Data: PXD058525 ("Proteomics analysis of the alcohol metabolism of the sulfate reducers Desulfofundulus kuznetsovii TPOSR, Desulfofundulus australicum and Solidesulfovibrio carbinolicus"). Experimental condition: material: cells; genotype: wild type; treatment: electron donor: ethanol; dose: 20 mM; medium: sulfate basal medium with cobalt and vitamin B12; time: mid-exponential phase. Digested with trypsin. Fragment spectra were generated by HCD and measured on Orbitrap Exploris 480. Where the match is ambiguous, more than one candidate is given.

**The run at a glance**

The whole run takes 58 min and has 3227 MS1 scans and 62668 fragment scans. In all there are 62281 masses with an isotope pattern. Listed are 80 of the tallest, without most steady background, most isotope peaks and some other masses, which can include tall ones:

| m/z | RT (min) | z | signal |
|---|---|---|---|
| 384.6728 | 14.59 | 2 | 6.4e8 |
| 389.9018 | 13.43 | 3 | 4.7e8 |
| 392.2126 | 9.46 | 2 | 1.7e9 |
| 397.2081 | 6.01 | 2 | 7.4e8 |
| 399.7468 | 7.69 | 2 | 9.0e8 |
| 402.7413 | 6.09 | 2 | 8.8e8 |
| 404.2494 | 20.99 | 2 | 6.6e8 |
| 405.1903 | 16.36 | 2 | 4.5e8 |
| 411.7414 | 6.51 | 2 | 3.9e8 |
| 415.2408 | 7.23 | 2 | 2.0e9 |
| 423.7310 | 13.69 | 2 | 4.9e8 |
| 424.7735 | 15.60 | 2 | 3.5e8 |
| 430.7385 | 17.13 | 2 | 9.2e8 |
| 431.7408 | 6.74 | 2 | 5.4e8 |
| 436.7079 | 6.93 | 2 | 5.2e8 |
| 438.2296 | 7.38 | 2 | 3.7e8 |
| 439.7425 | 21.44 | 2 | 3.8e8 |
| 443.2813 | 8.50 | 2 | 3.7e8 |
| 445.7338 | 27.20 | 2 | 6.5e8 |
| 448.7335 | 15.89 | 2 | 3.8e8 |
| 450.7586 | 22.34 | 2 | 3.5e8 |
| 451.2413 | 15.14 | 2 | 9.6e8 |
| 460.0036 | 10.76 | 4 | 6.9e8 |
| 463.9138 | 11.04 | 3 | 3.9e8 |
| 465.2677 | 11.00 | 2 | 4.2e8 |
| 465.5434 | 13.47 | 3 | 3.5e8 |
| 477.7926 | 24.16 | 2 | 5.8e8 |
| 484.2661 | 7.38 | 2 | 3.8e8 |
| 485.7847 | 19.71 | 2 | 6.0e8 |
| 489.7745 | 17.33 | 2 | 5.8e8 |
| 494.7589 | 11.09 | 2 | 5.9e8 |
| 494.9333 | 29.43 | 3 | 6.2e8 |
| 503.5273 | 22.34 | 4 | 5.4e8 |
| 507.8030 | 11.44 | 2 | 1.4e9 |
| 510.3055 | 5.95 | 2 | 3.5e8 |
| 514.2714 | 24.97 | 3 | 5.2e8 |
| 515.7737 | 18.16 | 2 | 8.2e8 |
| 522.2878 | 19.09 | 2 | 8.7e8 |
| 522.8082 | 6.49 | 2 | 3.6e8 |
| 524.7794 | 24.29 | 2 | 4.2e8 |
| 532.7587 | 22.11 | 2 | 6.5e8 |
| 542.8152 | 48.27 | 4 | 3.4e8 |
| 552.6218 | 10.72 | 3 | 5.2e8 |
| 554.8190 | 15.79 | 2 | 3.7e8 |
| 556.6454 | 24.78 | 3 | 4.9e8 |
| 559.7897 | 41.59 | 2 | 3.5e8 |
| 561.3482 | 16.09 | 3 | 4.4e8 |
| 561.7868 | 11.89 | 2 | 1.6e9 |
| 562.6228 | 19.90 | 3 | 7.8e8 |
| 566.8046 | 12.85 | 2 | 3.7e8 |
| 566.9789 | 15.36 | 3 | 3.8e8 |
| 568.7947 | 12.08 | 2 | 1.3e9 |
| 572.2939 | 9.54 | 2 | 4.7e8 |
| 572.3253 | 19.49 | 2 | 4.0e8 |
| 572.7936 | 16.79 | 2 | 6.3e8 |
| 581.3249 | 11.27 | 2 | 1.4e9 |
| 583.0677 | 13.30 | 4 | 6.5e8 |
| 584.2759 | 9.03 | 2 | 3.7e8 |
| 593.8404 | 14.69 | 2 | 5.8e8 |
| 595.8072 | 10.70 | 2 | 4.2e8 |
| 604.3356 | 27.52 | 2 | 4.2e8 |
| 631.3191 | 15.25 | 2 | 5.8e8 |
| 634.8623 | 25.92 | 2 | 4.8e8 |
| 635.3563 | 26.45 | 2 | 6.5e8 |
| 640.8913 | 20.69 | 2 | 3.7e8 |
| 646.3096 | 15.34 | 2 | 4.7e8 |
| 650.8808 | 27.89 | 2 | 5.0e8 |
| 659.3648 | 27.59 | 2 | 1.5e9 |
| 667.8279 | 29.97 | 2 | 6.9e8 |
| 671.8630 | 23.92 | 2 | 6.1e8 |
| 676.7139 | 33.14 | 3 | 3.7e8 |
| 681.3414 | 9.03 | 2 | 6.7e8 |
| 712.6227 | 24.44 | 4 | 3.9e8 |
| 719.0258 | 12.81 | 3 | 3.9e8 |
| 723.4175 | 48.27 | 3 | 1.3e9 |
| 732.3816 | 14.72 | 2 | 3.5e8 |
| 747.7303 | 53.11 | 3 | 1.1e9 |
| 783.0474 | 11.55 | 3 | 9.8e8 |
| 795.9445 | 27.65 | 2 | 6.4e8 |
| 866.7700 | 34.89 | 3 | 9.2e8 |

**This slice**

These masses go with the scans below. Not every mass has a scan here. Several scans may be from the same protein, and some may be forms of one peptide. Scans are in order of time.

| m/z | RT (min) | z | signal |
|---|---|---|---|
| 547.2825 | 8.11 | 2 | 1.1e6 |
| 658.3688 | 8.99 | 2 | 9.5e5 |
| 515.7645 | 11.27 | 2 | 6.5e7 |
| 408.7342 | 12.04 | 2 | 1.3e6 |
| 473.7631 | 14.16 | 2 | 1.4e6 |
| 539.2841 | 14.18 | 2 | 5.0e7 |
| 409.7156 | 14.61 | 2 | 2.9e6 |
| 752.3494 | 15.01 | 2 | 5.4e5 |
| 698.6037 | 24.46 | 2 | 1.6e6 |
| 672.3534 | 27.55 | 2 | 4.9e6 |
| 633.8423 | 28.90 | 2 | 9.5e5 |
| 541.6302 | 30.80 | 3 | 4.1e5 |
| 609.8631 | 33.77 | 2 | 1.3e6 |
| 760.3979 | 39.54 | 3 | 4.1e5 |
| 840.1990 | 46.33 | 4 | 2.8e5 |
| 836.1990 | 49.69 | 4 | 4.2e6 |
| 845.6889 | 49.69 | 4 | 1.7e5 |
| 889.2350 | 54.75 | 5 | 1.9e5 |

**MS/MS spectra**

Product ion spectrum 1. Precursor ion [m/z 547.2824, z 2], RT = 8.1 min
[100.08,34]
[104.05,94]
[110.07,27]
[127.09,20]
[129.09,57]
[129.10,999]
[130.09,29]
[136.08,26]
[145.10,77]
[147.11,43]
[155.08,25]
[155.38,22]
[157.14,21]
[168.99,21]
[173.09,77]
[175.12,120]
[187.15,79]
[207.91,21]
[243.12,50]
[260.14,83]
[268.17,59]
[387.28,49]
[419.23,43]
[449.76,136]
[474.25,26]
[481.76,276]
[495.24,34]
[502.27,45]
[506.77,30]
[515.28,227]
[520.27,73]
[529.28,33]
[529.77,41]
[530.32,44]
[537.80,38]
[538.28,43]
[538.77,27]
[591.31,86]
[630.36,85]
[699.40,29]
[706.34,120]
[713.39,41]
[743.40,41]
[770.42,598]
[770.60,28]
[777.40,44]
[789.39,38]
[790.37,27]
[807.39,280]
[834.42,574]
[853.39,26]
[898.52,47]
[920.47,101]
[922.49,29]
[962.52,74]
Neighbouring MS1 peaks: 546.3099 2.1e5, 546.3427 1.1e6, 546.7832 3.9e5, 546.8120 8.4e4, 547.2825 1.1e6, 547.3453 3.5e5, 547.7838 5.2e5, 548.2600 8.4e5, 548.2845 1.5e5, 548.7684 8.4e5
Rank 1: MKGM[+15.9949]NELVR
Posterior probability: 0.99
Protein: Nucleoid-associated protein C3Y92_11670 (C3Y92_11670, A0A4V0YQX7, Solidesulfovibrio carbinolicus)
Fragment ions: immonium M = 104.05 | y1 = 175.12 | b2-17 = 243.12 | b2 = 260.14 | y3 = 387.28 | y8-64^2+ = 449.76 | y8^2+ = 481.76 | precursor-64^2+ = 515.28 | precursor-17^2+ = 538.77 | y5 = 630.36 | y7-64 = 770.42 | y6 = 777.40 | y7 = 834.42 | y8-64 = 898.52 | y8 = 962.52

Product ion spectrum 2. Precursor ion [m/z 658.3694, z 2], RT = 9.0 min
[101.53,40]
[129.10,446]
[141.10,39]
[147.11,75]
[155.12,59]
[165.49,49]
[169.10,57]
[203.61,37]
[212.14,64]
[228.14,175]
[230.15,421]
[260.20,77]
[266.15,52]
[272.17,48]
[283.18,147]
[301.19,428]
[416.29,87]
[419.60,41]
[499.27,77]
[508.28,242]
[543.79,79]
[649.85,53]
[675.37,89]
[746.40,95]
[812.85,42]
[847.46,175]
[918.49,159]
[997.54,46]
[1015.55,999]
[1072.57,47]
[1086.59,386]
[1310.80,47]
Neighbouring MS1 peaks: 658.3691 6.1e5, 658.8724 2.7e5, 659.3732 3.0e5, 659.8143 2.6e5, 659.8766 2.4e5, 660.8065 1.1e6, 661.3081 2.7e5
Rank 1: TKAPATASGDGVLK
Posterior probability: 0.99
Protein: Chromosomal replication initiator protein DnaA (C3Y92_00005, A0A4P6HIW0, Solidesulfovibrio carbinolicus)
Fragment ions: y1-18 = 129.10 | AP-28 internal = 141.10 | y1 = 147.11 | AP internal = 169.10 | b2-18 = 212.14 | b2 = 230.15 | y2 = 260.20 | b3-18 = 283.18 | b3 = 301.19 | y4 = 416.29 | y11-18^2+ = 499.27 | y11^2+ = 508.28 | y12^2+ = 543.79 | precursor-17^2+ = 649.85 | y7 = 675.37 | y8 = 746.40 | y9 = 847.46 | y10 = 918.49 | y11-18 = 997.54 | y11 = 1015.55 | y12 = 1086.59

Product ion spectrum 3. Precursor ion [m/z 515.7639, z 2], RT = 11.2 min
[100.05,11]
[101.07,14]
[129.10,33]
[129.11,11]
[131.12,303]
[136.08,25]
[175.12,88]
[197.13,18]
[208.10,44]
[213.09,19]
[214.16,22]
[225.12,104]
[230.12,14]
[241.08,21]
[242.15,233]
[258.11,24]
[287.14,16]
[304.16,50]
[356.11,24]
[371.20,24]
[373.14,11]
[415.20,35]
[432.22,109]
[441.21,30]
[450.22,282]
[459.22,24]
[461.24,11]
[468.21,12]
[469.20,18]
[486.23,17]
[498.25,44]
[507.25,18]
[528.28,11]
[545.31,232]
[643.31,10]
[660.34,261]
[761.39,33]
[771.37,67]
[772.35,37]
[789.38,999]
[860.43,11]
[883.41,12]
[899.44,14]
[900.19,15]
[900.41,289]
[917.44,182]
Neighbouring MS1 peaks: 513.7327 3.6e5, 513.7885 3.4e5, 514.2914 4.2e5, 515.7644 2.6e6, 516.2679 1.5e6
Rank 1: LQEDLQER
Posterior probability: 0.99
Protein: Nucleoid-associated protein C3Y92_11670 (C3Y92_11670, A0A4V0YQX7, Solidesulfovibrio carbinolicus)
Fragment ions: immonium Q = 101.07 | immonium R = 129.11 | y1 = 175.12 | a2 = 214.16 | b2-17 = 225.12 | QE-28 internal = 230.12 | b2 = 242.15 | QE internal = 258.11 | y2-17 = 287.14 | y2 = 304.16 | b3 = 371.20 | QED internal = 373.14 | y3-17 = 415.20 | y3 = 432.22 | y7-18^2+ = 450.22 | y7^2+ = 459.22 | b4-18 = 468.21 | b4-17 = 469.20 | precursor-17^2+ = 507.25 | y4-17 = 528.28 | y4 = 545.31 | y5-17 = 643.31 | y5 = 660.34 | y6-18 = 771.37 | y6-17 = 772.35 | y6 = 789.38 | y7-18 = 899.44 | y7-17 = 900.41 | y7 = 917.44

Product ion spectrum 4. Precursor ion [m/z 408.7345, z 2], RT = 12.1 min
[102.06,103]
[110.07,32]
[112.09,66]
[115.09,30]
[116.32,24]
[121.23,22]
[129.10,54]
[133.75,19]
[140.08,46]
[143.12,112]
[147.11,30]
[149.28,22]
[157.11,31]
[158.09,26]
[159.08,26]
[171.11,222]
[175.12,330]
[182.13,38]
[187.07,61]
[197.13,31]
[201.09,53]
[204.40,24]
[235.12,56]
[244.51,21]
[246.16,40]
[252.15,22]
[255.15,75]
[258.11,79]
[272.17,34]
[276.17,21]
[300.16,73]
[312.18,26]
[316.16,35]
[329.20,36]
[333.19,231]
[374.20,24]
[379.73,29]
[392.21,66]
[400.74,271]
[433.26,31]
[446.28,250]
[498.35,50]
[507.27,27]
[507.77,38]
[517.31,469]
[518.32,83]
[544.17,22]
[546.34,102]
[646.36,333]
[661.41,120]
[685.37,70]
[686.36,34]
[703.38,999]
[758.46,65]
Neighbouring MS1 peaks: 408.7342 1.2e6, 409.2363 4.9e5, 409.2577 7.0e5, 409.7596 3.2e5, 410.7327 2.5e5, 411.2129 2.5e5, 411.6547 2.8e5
Rank 1: LGEALSAR
Posterior probability: 0.99
Protein: Damage-inducible protein CinA (C3Y92_18515, A0A4P6HPB1, Solidesulfovibrio carbinolicus)
Fragment ions: immonium E = 102.06 | immonium R-17 = 112.09 | a2 = 143.12 | y1-18 = 157.11 | y1-17 = 158.09 | SA internal = 159.08 | b2 = 171.11 | y1 = 175.12 | GE internal = 187.07 | EA internal = 201.09 | y2 = 246.16 | GEA internal = 258.11 | b3 = 300.16 | y3-17 = 316.16 | y3 = 333.19 | y4 = 446.28 | y5 = 517.31 | y6 = 646.36 | y7-18 = 685.37 | y7 = 703.38

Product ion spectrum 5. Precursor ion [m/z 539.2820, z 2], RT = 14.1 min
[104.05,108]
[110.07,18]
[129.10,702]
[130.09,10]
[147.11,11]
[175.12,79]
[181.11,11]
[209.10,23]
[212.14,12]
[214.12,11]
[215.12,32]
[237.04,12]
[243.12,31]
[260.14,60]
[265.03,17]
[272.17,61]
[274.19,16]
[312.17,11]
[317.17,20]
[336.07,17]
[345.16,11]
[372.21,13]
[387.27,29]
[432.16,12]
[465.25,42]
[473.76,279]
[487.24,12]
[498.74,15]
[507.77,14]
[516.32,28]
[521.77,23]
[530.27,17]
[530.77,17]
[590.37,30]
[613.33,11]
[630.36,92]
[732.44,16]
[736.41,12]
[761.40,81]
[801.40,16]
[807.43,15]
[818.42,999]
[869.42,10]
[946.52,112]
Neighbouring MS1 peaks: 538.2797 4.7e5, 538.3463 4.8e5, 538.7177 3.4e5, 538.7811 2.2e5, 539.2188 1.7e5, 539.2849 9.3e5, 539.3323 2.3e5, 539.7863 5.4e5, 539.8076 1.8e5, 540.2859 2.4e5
Against scan 1, this peptide measures about 16.00 Da lighter. Shared peaks include that scan's b2, y1, y3 and y5. Shifted by that mass, divided by the ion's charge: scan 1's y6 to 761.40, y7 to 818.42, y8 to 946.52, y8^2+ to 473.76.
Rank 1: MKGMNELVR
Posterior probability: 0.99
Protein: Nucleoid-associated protein C3Y92_11670 (C3Y92_11670, A0A4V0YQX7, Solidesulfovibrio carbinolicus)
Fragment ions: immonium M = 104.05 | y1 = 175.12 | b2-17 = 243.12 | b2 = 260.14 | y2 = 274.19 | b3 = 317.17 | y3 = 387.27 | GMNE internal = 432.16 | y8-17^2+ = 465.25 | y8^2+ = 473.76 | y4 = 516.32 | precursor-18^2+ = 530.27 | precursor-17^2+ = 530.77 | y5-17 = 613.33 | y5 = 630.36 | y6 = 761.40 | y7-17 = 801.40 | y7 = 818.42 | y8 = 946.52

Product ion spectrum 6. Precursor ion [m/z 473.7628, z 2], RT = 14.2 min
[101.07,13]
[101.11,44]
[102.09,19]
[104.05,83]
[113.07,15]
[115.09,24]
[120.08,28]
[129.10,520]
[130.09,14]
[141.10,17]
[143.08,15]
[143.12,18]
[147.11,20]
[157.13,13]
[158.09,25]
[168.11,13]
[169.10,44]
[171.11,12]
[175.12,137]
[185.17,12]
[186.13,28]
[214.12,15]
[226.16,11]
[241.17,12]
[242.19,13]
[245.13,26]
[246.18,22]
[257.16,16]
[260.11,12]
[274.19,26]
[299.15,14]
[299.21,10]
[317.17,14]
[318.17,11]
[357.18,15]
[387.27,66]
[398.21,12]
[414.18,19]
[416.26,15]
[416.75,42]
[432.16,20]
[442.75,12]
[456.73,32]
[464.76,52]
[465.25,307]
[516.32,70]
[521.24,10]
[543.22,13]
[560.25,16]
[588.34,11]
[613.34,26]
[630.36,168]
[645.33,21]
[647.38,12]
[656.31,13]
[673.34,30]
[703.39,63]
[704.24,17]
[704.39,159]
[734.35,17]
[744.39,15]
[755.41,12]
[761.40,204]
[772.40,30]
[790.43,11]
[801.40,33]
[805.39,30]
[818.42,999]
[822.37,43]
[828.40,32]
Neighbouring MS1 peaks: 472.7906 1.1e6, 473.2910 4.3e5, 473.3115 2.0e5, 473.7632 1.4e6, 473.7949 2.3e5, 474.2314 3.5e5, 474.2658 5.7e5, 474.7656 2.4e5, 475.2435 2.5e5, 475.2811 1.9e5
Relative to scan 5, the neutral mass is about 131.04 Da lighter. The peaks in common include scan 5's y1, y2, y3, y4, y5, y6 and y7. Shifted by that mass: scan 5's b3 to 186.13 (b2 here).
Rank 1: KGMNELVR
Posterior probability: 0.99
Protein: Nucleoid-associated protein C3Y92_11670 (C3Y92_11670, A0A4V0YQX7, Solidesulfovibrio carbinolicus)
Fragment ions: a1 = 101.11 | immonium M = 104.05 | y1-17 = 158.09 | b2-18 = 168.11 | b2-17 = 169.10 | y1 = 175.12 | b2 = 186.13 | y2-17 = 257.16 | y2 = 274.19 | b3-18 = 299.15 | b3 = 317.17 | NEL internal = 357.18 | y3 = 387.27 | b4-17 = 414.18 | GMNE internal = 432.16 | precursor-18^2+ = 464.76 | precursor-17^2+ = 465.25 | y4 = 516.32 | b5-17 = 543.22 | b5 = 560.25 | y5-17 = 613.34 | y5 = 630.36 | b6-17 = 656.31 | b6 = 673.34 | y6 = 761.40 | b7 = 772.40 | y7-17 = 801.40 | y7 = 818.42

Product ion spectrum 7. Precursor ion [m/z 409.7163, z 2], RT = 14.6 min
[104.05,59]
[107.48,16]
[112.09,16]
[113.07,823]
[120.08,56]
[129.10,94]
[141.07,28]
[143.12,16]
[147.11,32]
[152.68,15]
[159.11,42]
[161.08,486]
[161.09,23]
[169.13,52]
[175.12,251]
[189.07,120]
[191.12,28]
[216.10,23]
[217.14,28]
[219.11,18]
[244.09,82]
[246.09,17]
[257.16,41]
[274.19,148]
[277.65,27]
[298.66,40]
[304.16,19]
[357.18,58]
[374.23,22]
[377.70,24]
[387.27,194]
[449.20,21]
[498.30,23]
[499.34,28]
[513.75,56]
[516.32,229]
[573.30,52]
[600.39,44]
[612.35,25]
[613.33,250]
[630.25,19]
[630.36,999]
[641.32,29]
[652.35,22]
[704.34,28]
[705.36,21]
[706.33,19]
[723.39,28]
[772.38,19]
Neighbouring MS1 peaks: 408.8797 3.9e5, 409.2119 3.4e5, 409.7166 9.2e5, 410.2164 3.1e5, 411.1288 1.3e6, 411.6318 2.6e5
Against scan 6, the neutral mass is about 128.09 Da lighter. Recurring here: that scan's y1, y2, y3, y4 and y5. Moved by the same mass: scan 6's b3 to 189.07 (b2 here).
Rank 1: GMNELVR
Posterior probability: 0.99
Protein: Nucleoid-associated protein C3Y92_11670 (C3Y92_11670, A0A4V0YQX7, Solidesulfovibrio carbinolicus)
Fragment ions: immonium M = 104.05 | immonium R-17 = 112.09 | a2 = 161.08 | y1 = 175.12 | b2 = 189.07 | NE-28 internal = 216.10 | NE internal = 244.09 | MN internal = 246.09 | y2-17 = 257.16 | y2 = 274.19 | NEL internal = 357.18 | y3 = 387.27 | y4-18 = 498.30 | y4 = 516.32 | y5-18 = 612.35 | y5-17 = 613.33 | y5 = 630.36

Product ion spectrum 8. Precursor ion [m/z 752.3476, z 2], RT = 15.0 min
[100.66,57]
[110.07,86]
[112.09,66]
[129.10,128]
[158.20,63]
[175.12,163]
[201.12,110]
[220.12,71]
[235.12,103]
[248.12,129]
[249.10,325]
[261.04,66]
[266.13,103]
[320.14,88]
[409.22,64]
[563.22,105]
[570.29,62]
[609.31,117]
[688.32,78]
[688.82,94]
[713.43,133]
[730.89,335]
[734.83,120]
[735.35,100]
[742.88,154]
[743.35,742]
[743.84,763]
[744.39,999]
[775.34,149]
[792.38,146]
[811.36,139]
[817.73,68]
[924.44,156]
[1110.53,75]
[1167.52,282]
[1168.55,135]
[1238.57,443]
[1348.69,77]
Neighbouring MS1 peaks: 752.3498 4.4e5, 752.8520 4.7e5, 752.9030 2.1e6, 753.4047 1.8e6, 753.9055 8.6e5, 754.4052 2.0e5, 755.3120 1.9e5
Rank 1: QHAGGELSDAEFSR
Posterior probability: 0.99
Protein: Chromosomal replication initiator protein DnaA (C3Y92_00005, A0A4P6HIW0, Solidesulfovibrio carbinolicus)
Fragment ions: immonium H = 110.07 | immonium R-17 = 112.09 | y1 = 175.12 | LS internal = 201.12 | b2-18 = 248.12 | b2-17 = 249.10 | b2 = 266.13 | b3-17 = 320.14 | y3 = 409.22 | b6-17 = 563.22 | y5 = 609.31 | y13^2+ = 688.32 | y13^2+ 13C = 688.82 | precursor-18^2+ = 743.35 | precursor-17^2+ = 743.84 | y7 = 811.36 | y8 = 924.44 | y10 = 1110.53 | y11 = 1167.52 | y12 = 1238.57

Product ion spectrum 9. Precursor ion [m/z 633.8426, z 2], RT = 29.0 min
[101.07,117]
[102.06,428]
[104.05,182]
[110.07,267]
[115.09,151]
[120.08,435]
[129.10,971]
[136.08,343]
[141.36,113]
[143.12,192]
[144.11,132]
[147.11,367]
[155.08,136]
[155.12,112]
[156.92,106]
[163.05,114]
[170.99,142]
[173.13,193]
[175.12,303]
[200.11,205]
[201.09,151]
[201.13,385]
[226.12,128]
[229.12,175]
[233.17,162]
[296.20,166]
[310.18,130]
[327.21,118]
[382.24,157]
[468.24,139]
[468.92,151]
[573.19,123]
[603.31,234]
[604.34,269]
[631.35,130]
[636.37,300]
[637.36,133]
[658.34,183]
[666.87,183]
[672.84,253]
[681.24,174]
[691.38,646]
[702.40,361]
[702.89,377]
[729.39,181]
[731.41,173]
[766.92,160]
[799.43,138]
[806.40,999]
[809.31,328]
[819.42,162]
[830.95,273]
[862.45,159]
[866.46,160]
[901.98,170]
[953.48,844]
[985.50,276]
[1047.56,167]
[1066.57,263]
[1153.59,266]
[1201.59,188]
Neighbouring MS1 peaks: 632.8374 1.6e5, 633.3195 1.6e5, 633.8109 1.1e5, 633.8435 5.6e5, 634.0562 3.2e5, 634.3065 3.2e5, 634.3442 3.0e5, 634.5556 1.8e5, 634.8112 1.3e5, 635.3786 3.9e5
Rank 1: LSLFDSGSSVVR
Posterior probability: 0.99
Protein: Pseudaminic acid cytidylyltransferase (pseF, A0A4P6HN05, Solidesulfovibrio carbinolicus)
Fragment ions: immonium F = 120.08 | a2 = 173.13 | y1 = 175.12 | b2 = 201.13 | b3-18 = 296.20 | y9-18^2+ = 468.24 | y7 = 691.38 | y8 = 806.40 | y9 = 953.48 | y10 = 1066.57 | y11 = 1153.59

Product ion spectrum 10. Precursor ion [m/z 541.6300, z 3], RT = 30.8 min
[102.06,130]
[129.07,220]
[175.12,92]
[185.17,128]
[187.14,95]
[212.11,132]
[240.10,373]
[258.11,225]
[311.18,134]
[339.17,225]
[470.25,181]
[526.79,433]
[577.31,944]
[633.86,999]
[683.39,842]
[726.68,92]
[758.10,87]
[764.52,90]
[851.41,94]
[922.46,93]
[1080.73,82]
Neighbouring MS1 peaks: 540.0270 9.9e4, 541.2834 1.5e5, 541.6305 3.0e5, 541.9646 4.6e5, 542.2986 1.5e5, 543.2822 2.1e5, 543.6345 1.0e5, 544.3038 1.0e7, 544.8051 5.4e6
Rank 1: EQVLTLAGRFEGFR
Posterior probability: 0.90
Protein: Chromosomal replication initiator protein DnaA (C3Y92_00005, A0A4P6HIW0, Solidesulfovibrio carbinolicus)
Fragment ions: a1 = 102.06 | AG internal = 129.07 | y1 = 175.12 | b2-18 = 240.10 | b2 = 258.11 | b3-18 = 339.17 | y8^2+ = 470.25 | y9^2+ = 526.79 | y10^2+ = 577.31 | y11^2+ = 633.86 | y12^2+ = 683.39 | y8-17 = 922.46

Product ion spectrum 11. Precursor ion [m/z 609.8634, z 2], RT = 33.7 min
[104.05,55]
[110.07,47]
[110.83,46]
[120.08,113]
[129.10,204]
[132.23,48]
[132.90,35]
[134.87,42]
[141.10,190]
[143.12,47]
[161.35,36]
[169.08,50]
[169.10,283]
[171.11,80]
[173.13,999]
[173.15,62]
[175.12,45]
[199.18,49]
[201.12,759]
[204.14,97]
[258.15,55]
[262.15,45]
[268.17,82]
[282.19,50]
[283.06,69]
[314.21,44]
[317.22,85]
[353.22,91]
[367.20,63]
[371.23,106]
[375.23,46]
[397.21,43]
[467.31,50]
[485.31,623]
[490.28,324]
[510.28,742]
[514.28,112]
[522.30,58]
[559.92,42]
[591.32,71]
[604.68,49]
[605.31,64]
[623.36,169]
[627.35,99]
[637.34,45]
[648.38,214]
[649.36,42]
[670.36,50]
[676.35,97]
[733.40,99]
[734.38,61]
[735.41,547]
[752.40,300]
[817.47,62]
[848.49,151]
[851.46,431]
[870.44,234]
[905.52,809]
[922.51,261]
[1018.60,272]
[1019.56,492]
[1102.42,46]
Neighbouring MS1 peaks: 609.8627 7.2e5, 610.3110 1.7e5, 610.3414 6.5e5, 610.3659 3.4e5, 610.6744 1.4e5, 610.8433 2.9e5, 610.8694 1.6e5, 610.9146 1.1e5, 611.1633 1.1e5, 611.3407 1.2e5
Rank 1: SLLGLSYPALGK
Posterior probability: 0.99
Protein: Chromosomal replication initiator protein DnaA (C3Y92_00005, A0A4P6HIW0, Solidesulfovibrio carbinolicus)
Fragment ions: y1-18 = 129.10 | PA-28 internal = 141.10 | LG-28 internal = 143.12 | PA internal = 169.10 | LG internal = 171.11 | a2 = 173.13 | b2 = 201.12 | y2 = 204.14 | GLS internal = 258.15 | PAL internal = 282.19 | b3 = 314.21 | y3 = 317.22 | b4-18 = 353.22 | b4 = 371.23 | y5 = 485.31 | y6 = 648.38 | y7 = 735.41 | y8 = 848.49 | y9 = 905.52 | y10 = 1018.60
Likely also present: SLPAVETFLSR [z=2] - y1 = 175.12 | y2 = 262.15 | y4 = 522.30 | y5 = 623.36 | y6 = 752.40 | y7 = 851.46 | y8 = 922.51 | y9 = 1019.56

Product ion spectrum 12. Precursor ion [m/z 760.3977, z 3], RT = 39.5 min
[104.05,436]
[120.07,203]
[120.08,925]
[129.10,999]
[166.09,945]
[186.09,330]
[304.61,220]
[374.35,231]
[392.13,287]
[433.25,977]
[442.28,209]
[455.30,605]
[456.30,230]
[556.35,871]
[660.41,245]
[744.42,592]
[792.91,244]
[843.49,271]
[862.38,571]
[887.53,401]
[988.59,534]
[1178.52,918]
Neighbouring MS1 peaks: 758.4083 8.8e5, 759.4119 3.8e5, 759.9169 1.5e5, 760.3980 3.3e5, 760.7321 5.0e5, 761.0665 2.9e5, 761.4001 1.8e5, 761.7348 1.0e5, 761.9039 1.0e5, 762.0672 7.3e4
Rank 1: AKAMMEAEMGQITGGIKVPGLF
Posterior probability: 0.90
Protein: Nucleoid-associated protein C3Y92_11670 (C3Y92_11670, A0A4V0YQX7, Solidesulfovibrio carbinolicus)
Fragment ions: immonium M = 104.05 | immonium F = 120.08 | y1 = 166.09 | GQ internal = 186.09 | MME internal = 392.13 | y4 = 433.25 | y6 = 660.41 | b8 = 862.38 | y9 = 887.53 | y10 = 988.59 | b11 = 1178.52

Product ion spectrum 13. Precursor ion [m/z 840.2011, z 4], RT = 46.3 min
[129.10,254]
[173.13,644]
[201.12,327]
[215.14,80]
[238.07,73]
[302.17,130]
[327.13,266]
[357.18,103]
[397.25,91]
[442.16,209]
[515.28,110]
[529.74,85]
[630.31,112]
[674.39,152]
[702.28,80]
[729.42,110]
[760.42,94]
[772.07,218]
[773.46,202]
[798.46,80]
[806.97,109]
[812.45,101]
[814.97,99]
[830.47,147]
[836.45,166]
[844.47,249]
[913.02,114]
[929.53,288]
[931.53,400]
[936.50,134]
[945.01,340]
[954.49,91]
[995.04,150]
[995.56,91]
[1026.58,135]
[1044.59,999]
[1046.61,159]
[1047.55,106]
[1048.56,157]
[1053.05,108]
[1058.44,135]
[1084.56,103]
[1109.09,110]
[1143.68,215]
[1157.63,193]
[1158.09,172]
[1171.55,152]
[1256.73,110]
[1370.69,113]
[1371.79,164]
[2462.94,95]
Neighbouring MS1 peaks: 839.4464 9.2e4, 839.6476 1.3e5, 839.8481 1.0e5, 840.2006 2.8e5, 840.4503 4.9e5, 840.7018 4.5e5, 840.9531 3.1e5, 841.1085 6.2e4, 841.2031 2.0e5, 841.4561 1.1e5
Rank 1: SLTIDKTAVDPNDVEM[+15.9949]LQDLVLSAVNDGIKK
Posterior probability: 0.99
Protein: Nucleoid-associated protein C3Y92_11670 (C3Y92_11670, A0A4V0YQX7, Solidesulfovibrio carbinolicus)
Fragment ions: y1-18 = 129.10 | a2 = 173.13 | b2 = 201.12 | LT internal = 215.14 | b3 = 302.17 | DPN internal = 327.13 | LQD internal = 357.18 | b4-18 = 397.25 | DPND internal = 442.16 | y6 = 674.39 | PNDVEM[+15.9949] internal = 702.28 | y21^3+ = 772.07 | y7 = 773.46 | y15-17^2+ = 798.46 | y15^2+ = 806.97 | b8-18 = 812.45 | b8 = 830.47 | b9 = 929.53 | y9 = 931.53 | y17-17^2+ = 936.50 | y17^2+ = 945.01 | y20^2+ = 1109.09 | y11 = 1143.68 | b13 = 1370.69 | y13 = 1371.79

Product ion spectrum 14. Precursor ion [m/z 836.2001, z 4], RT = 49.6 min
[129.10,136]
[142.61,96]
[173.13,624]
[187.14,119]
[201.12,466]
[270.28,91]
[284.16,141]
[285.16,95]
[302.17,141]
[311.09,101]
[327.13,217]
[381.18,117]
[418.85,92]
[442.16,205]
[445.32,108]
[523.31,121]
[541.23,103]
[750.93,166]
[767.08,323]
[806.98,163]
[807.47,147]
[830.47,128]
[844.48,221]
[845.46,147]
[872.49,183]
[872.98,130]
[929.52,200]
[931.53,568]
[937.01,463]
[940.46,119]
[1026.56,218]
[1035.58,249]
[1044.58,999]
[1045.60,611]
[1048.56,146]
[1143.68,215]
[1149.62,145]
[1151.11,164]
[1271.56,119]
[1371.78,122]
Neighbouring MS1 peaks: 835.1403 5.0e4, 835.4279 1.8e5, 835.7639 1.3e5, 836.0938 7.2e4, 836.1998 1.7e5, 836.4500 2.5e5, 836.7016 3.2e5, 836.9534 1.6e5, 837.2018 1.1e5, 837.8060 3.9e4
Against scan 13, the neutral mass is about 16.00 Da lighter. The peaks in common include that scan's b2, b3, b8, b9, y9, y11, y13 and y15^2+. Moved by the same mass, divided by the ion's charge: scan 13's y17^2+ to 937.01.
Rank 1: SLTIDKTAVDPNDVEMLQDLVLSAVNDGIKK
Posterior probability: 0.90
Protein: Nucleoid-associated protein C3Y92_11670 (C3Y92_11670, A0A4V0YQX7, Solidesulfovibrio carbinolicus)
Fragment ions: y1-18 = 129.10 | a2 = 173.13 | b2 = 201.12 | b3-18 = 284.16 | AVN internal = 285.16 | b3 = 302.17 | DPN internal = 327.13 | DPND internal = 442.16 | y4 = 445.32 | y15^2+ = 806.98 | b8 = 830.47 | y8 = 844.48 | y16^2+ = 872.49 | b9 = 929.52 | y9 = 931.53 | y17^2+ = 937.01 | b10-18 = 1026.56 | y11 = 1143.68 | y21^2+ = 1149.62 | y13 = 1371.78

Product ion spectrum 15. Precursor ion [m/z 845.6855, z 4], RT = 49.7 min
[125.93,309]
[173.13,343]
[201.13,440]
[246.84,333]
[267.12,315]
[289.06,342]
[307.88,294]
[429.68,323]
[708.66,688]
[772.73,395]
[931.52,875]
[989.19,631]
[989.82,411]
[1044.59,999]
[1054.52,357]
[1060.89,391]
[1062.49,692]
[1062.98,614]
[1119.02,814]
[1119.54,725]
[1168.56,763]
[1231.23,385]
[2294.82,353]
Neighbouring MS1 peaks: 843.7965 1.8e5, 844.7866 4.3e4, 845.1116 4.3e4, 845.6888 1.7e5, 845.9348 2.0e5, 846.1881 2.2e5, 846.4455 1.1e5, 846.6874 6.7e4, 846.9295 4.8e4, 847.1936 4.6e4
Rank 1: SLTIDKTAVDPNDVEMLQDLVLSAVNDGIKK, carrying a calcium ion in place of two protons (+37.947 Da) at an undetermined site
Posterior probability: 0.40
Protein: Nucleoid-associated protein C3Y92_11670 (C3Y92_11670, A0A4V0YQX7, Solidesulfovibrio carbinolicus), if the peptide is right
Fragment ions: a2 = 173.13 | b2 = 201.13 | y9 = 931.52 | y10 = 1044.59 | y19-17^2+ = 1054.52 | b19^2+ = 1062.49 | b20^2+ = 1119.02 | b21^2+ = 1168.56

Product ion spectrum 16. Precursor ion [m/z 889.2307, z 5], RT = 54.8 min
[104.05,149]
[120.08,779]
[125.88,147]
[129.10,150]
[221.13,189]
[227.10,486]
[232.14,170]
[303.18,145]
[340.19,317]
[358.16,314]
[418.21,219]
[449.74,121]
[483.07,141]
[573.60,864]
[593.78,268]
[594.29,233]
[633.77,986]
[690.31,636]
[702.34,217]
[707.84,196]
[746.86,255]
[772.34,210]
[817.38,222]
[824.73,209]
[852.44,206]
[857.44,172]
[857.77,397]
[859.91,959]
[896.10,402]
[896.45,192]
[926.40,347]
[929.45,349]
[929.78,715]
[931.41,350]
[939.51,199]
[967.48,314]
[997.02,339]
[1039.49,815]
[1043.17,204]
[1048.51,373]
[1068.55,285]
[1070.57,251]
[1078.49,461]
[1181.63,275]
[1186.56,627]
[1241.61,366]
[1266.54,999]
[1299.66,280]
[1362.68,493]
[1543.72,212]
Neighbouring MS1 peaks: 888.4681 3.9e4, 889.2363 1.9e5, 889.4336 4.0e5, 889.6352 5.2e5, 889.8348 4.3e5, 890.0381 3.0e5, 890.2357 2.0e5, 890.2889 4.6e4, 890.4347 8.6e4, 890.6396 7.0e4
Rank 1: AELSSHDWLFIDELTDVARAPDLEPELIGMFNDFHDAGR
Posterior probability: 0.90
Protein: Chromosomal replication initiator protein DnaA (C3Y92_00005, A0A4P6HIW0, Solidesulfovibrio carbinolicus)
Fragment ions: immonium M = 104.05 | immonium F = 120.08 | EP internal = 227.10 | y2 = 232.14 | y3 = 303.18 | LEP internal = 340.19 | IDE internal = 358.16 | y4 = 418.21 | y15^3+ = 573.60 | b10^2+ = 593.78 | y11^2+ = 633.77 | y12^2+ = 690.31 | y6 = 702.34 | b12^2+ = 707.84 | y13^2+ = 746.86 | b13^2+ = 772.34 | y15^2+ = 859.91 | b8 = 926.40 | y25^3+ = 929.45 | y25^3+ 13C = 929.78 | y8 = 931.41 | b9 = 1039.49 | y28^3+ = 1048.51 | y9 = 1078.49 | b10 = 1186.56 | b22^2+ = 1241.61 | y11 = 1266.54 | b11 = 1299.66 | b24^2+ = 1362.68 | b13 = 1543.72

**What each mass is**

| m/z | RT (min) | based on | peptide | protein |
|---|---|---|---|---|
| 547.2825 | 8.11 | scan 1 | MKGM[+15.9949]NELVR | Nucleoid-associated protein C3Y92_11670 (A0A4V0YQX7) |
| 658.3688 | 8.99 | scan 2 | TKAPATASGDGVLK | Chromosomal replication initiator protein DnaA (A0A4P6HIW0) |
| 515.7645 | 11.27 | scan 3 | LQEDLQER | Nucleoid-associated protein C3Y92_11670 (A0A4V0YQX7) |
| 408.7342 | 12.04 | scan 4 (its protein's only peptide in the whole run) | LGEALSAR | Damage-inducible protein CinA (A0A4P6HPB1) (rests on one peptide) |
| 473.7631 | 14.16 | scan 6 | KGMNELVR | Nucleoid-associated protein C3Y92_11670 (A0A4V0YQX7) |
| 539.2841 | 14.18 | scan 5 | MKGMNELVR | Nucleoid-associated protein C3Y92_11670 (A0A4V0YQX7) |
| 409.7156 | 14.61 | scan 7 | GMNELVR | Nucleoid-associated protein C3Y92_11670 (A0A4V0YQX7) |
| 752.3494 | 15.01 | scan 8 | QHAGGELSDAEFSR | Chromosomal replication initiator protein DnaA (A0A4P6HIW0) |
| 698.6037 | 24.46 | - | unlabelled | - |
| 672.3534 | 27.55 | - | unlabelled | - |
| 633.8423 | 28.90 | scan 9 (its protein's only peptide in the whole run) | LSLFDSGSSVVR | pseF (rests on one peptide) |
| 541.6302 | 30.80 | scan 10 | EQVLTLAGRFEGFR | Chromosomal replication initiator protein DnaA (A0A4P6HIW0) |
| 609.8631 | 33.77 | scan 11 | SLLGLSYPALGK | Chromosomal replication initiator protein DnaA (A0A4P6HIW0) |
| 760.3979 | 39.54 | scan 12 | AKAMMEAEMGQITGGIKVPGLF | Nucleoid-associated protein C3Y92_11670 (A0A4V0YQX7) |
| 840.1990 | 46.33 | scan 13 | SLTIDKTAVDPNDVEM[+15.9949]LQDLVLSAVNDGIKK | Nucleoid-associated protein C3Y92_11670 (A0A4V0YQX7) |
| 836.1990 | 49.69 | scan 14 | SLTIDKTAVDPNDVEMLQDLVLSAVNDGIKK | Nucleoid-associated protein C3Y92_11670 (A0A4V0YQX7) |
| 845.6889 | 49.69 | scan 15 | SLTIDKTAVDPNDVEMLQDLVLSAVNDGIKK + a calcium ion in place of two protons (+37.947 Da) (site open) (only a guess) | Nucleoid-associated protein C3Y92_11670 (A0A4V0YQX7), if the peptide is right |
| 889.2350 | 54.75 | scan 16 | AELSSHDWLFIDELTDVARAPDLEPELIGMFNDFHDAGR | Chromosomal replication initiator protein DnaA (A0A4P6HIW0) |

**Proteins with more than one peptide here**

- Scans 1, 3, 5, 6, 7, 12, 13 and 14: 6 peptides of Nucleoid-associated protein C3Y92_11670 (C3Y92_11670, A0A4V0YQX7, Solidesulfovibrio carbinolicus). These scans cover residues 1-9, 21-28 and 51-103 of its 103 residues. Scan 15 may belong here too.
- Scans 2, 8, 10, 11 and 16: 5 peptides of Chromosomal replication initiator protein DnaA (C3Y92_00005, A0A4P6HIW0, Solidesulfovibrio carbinolicus). These scans cover residues 2-15, 200-238, 296-309, 323-336 and 391-402 of its 446 residues.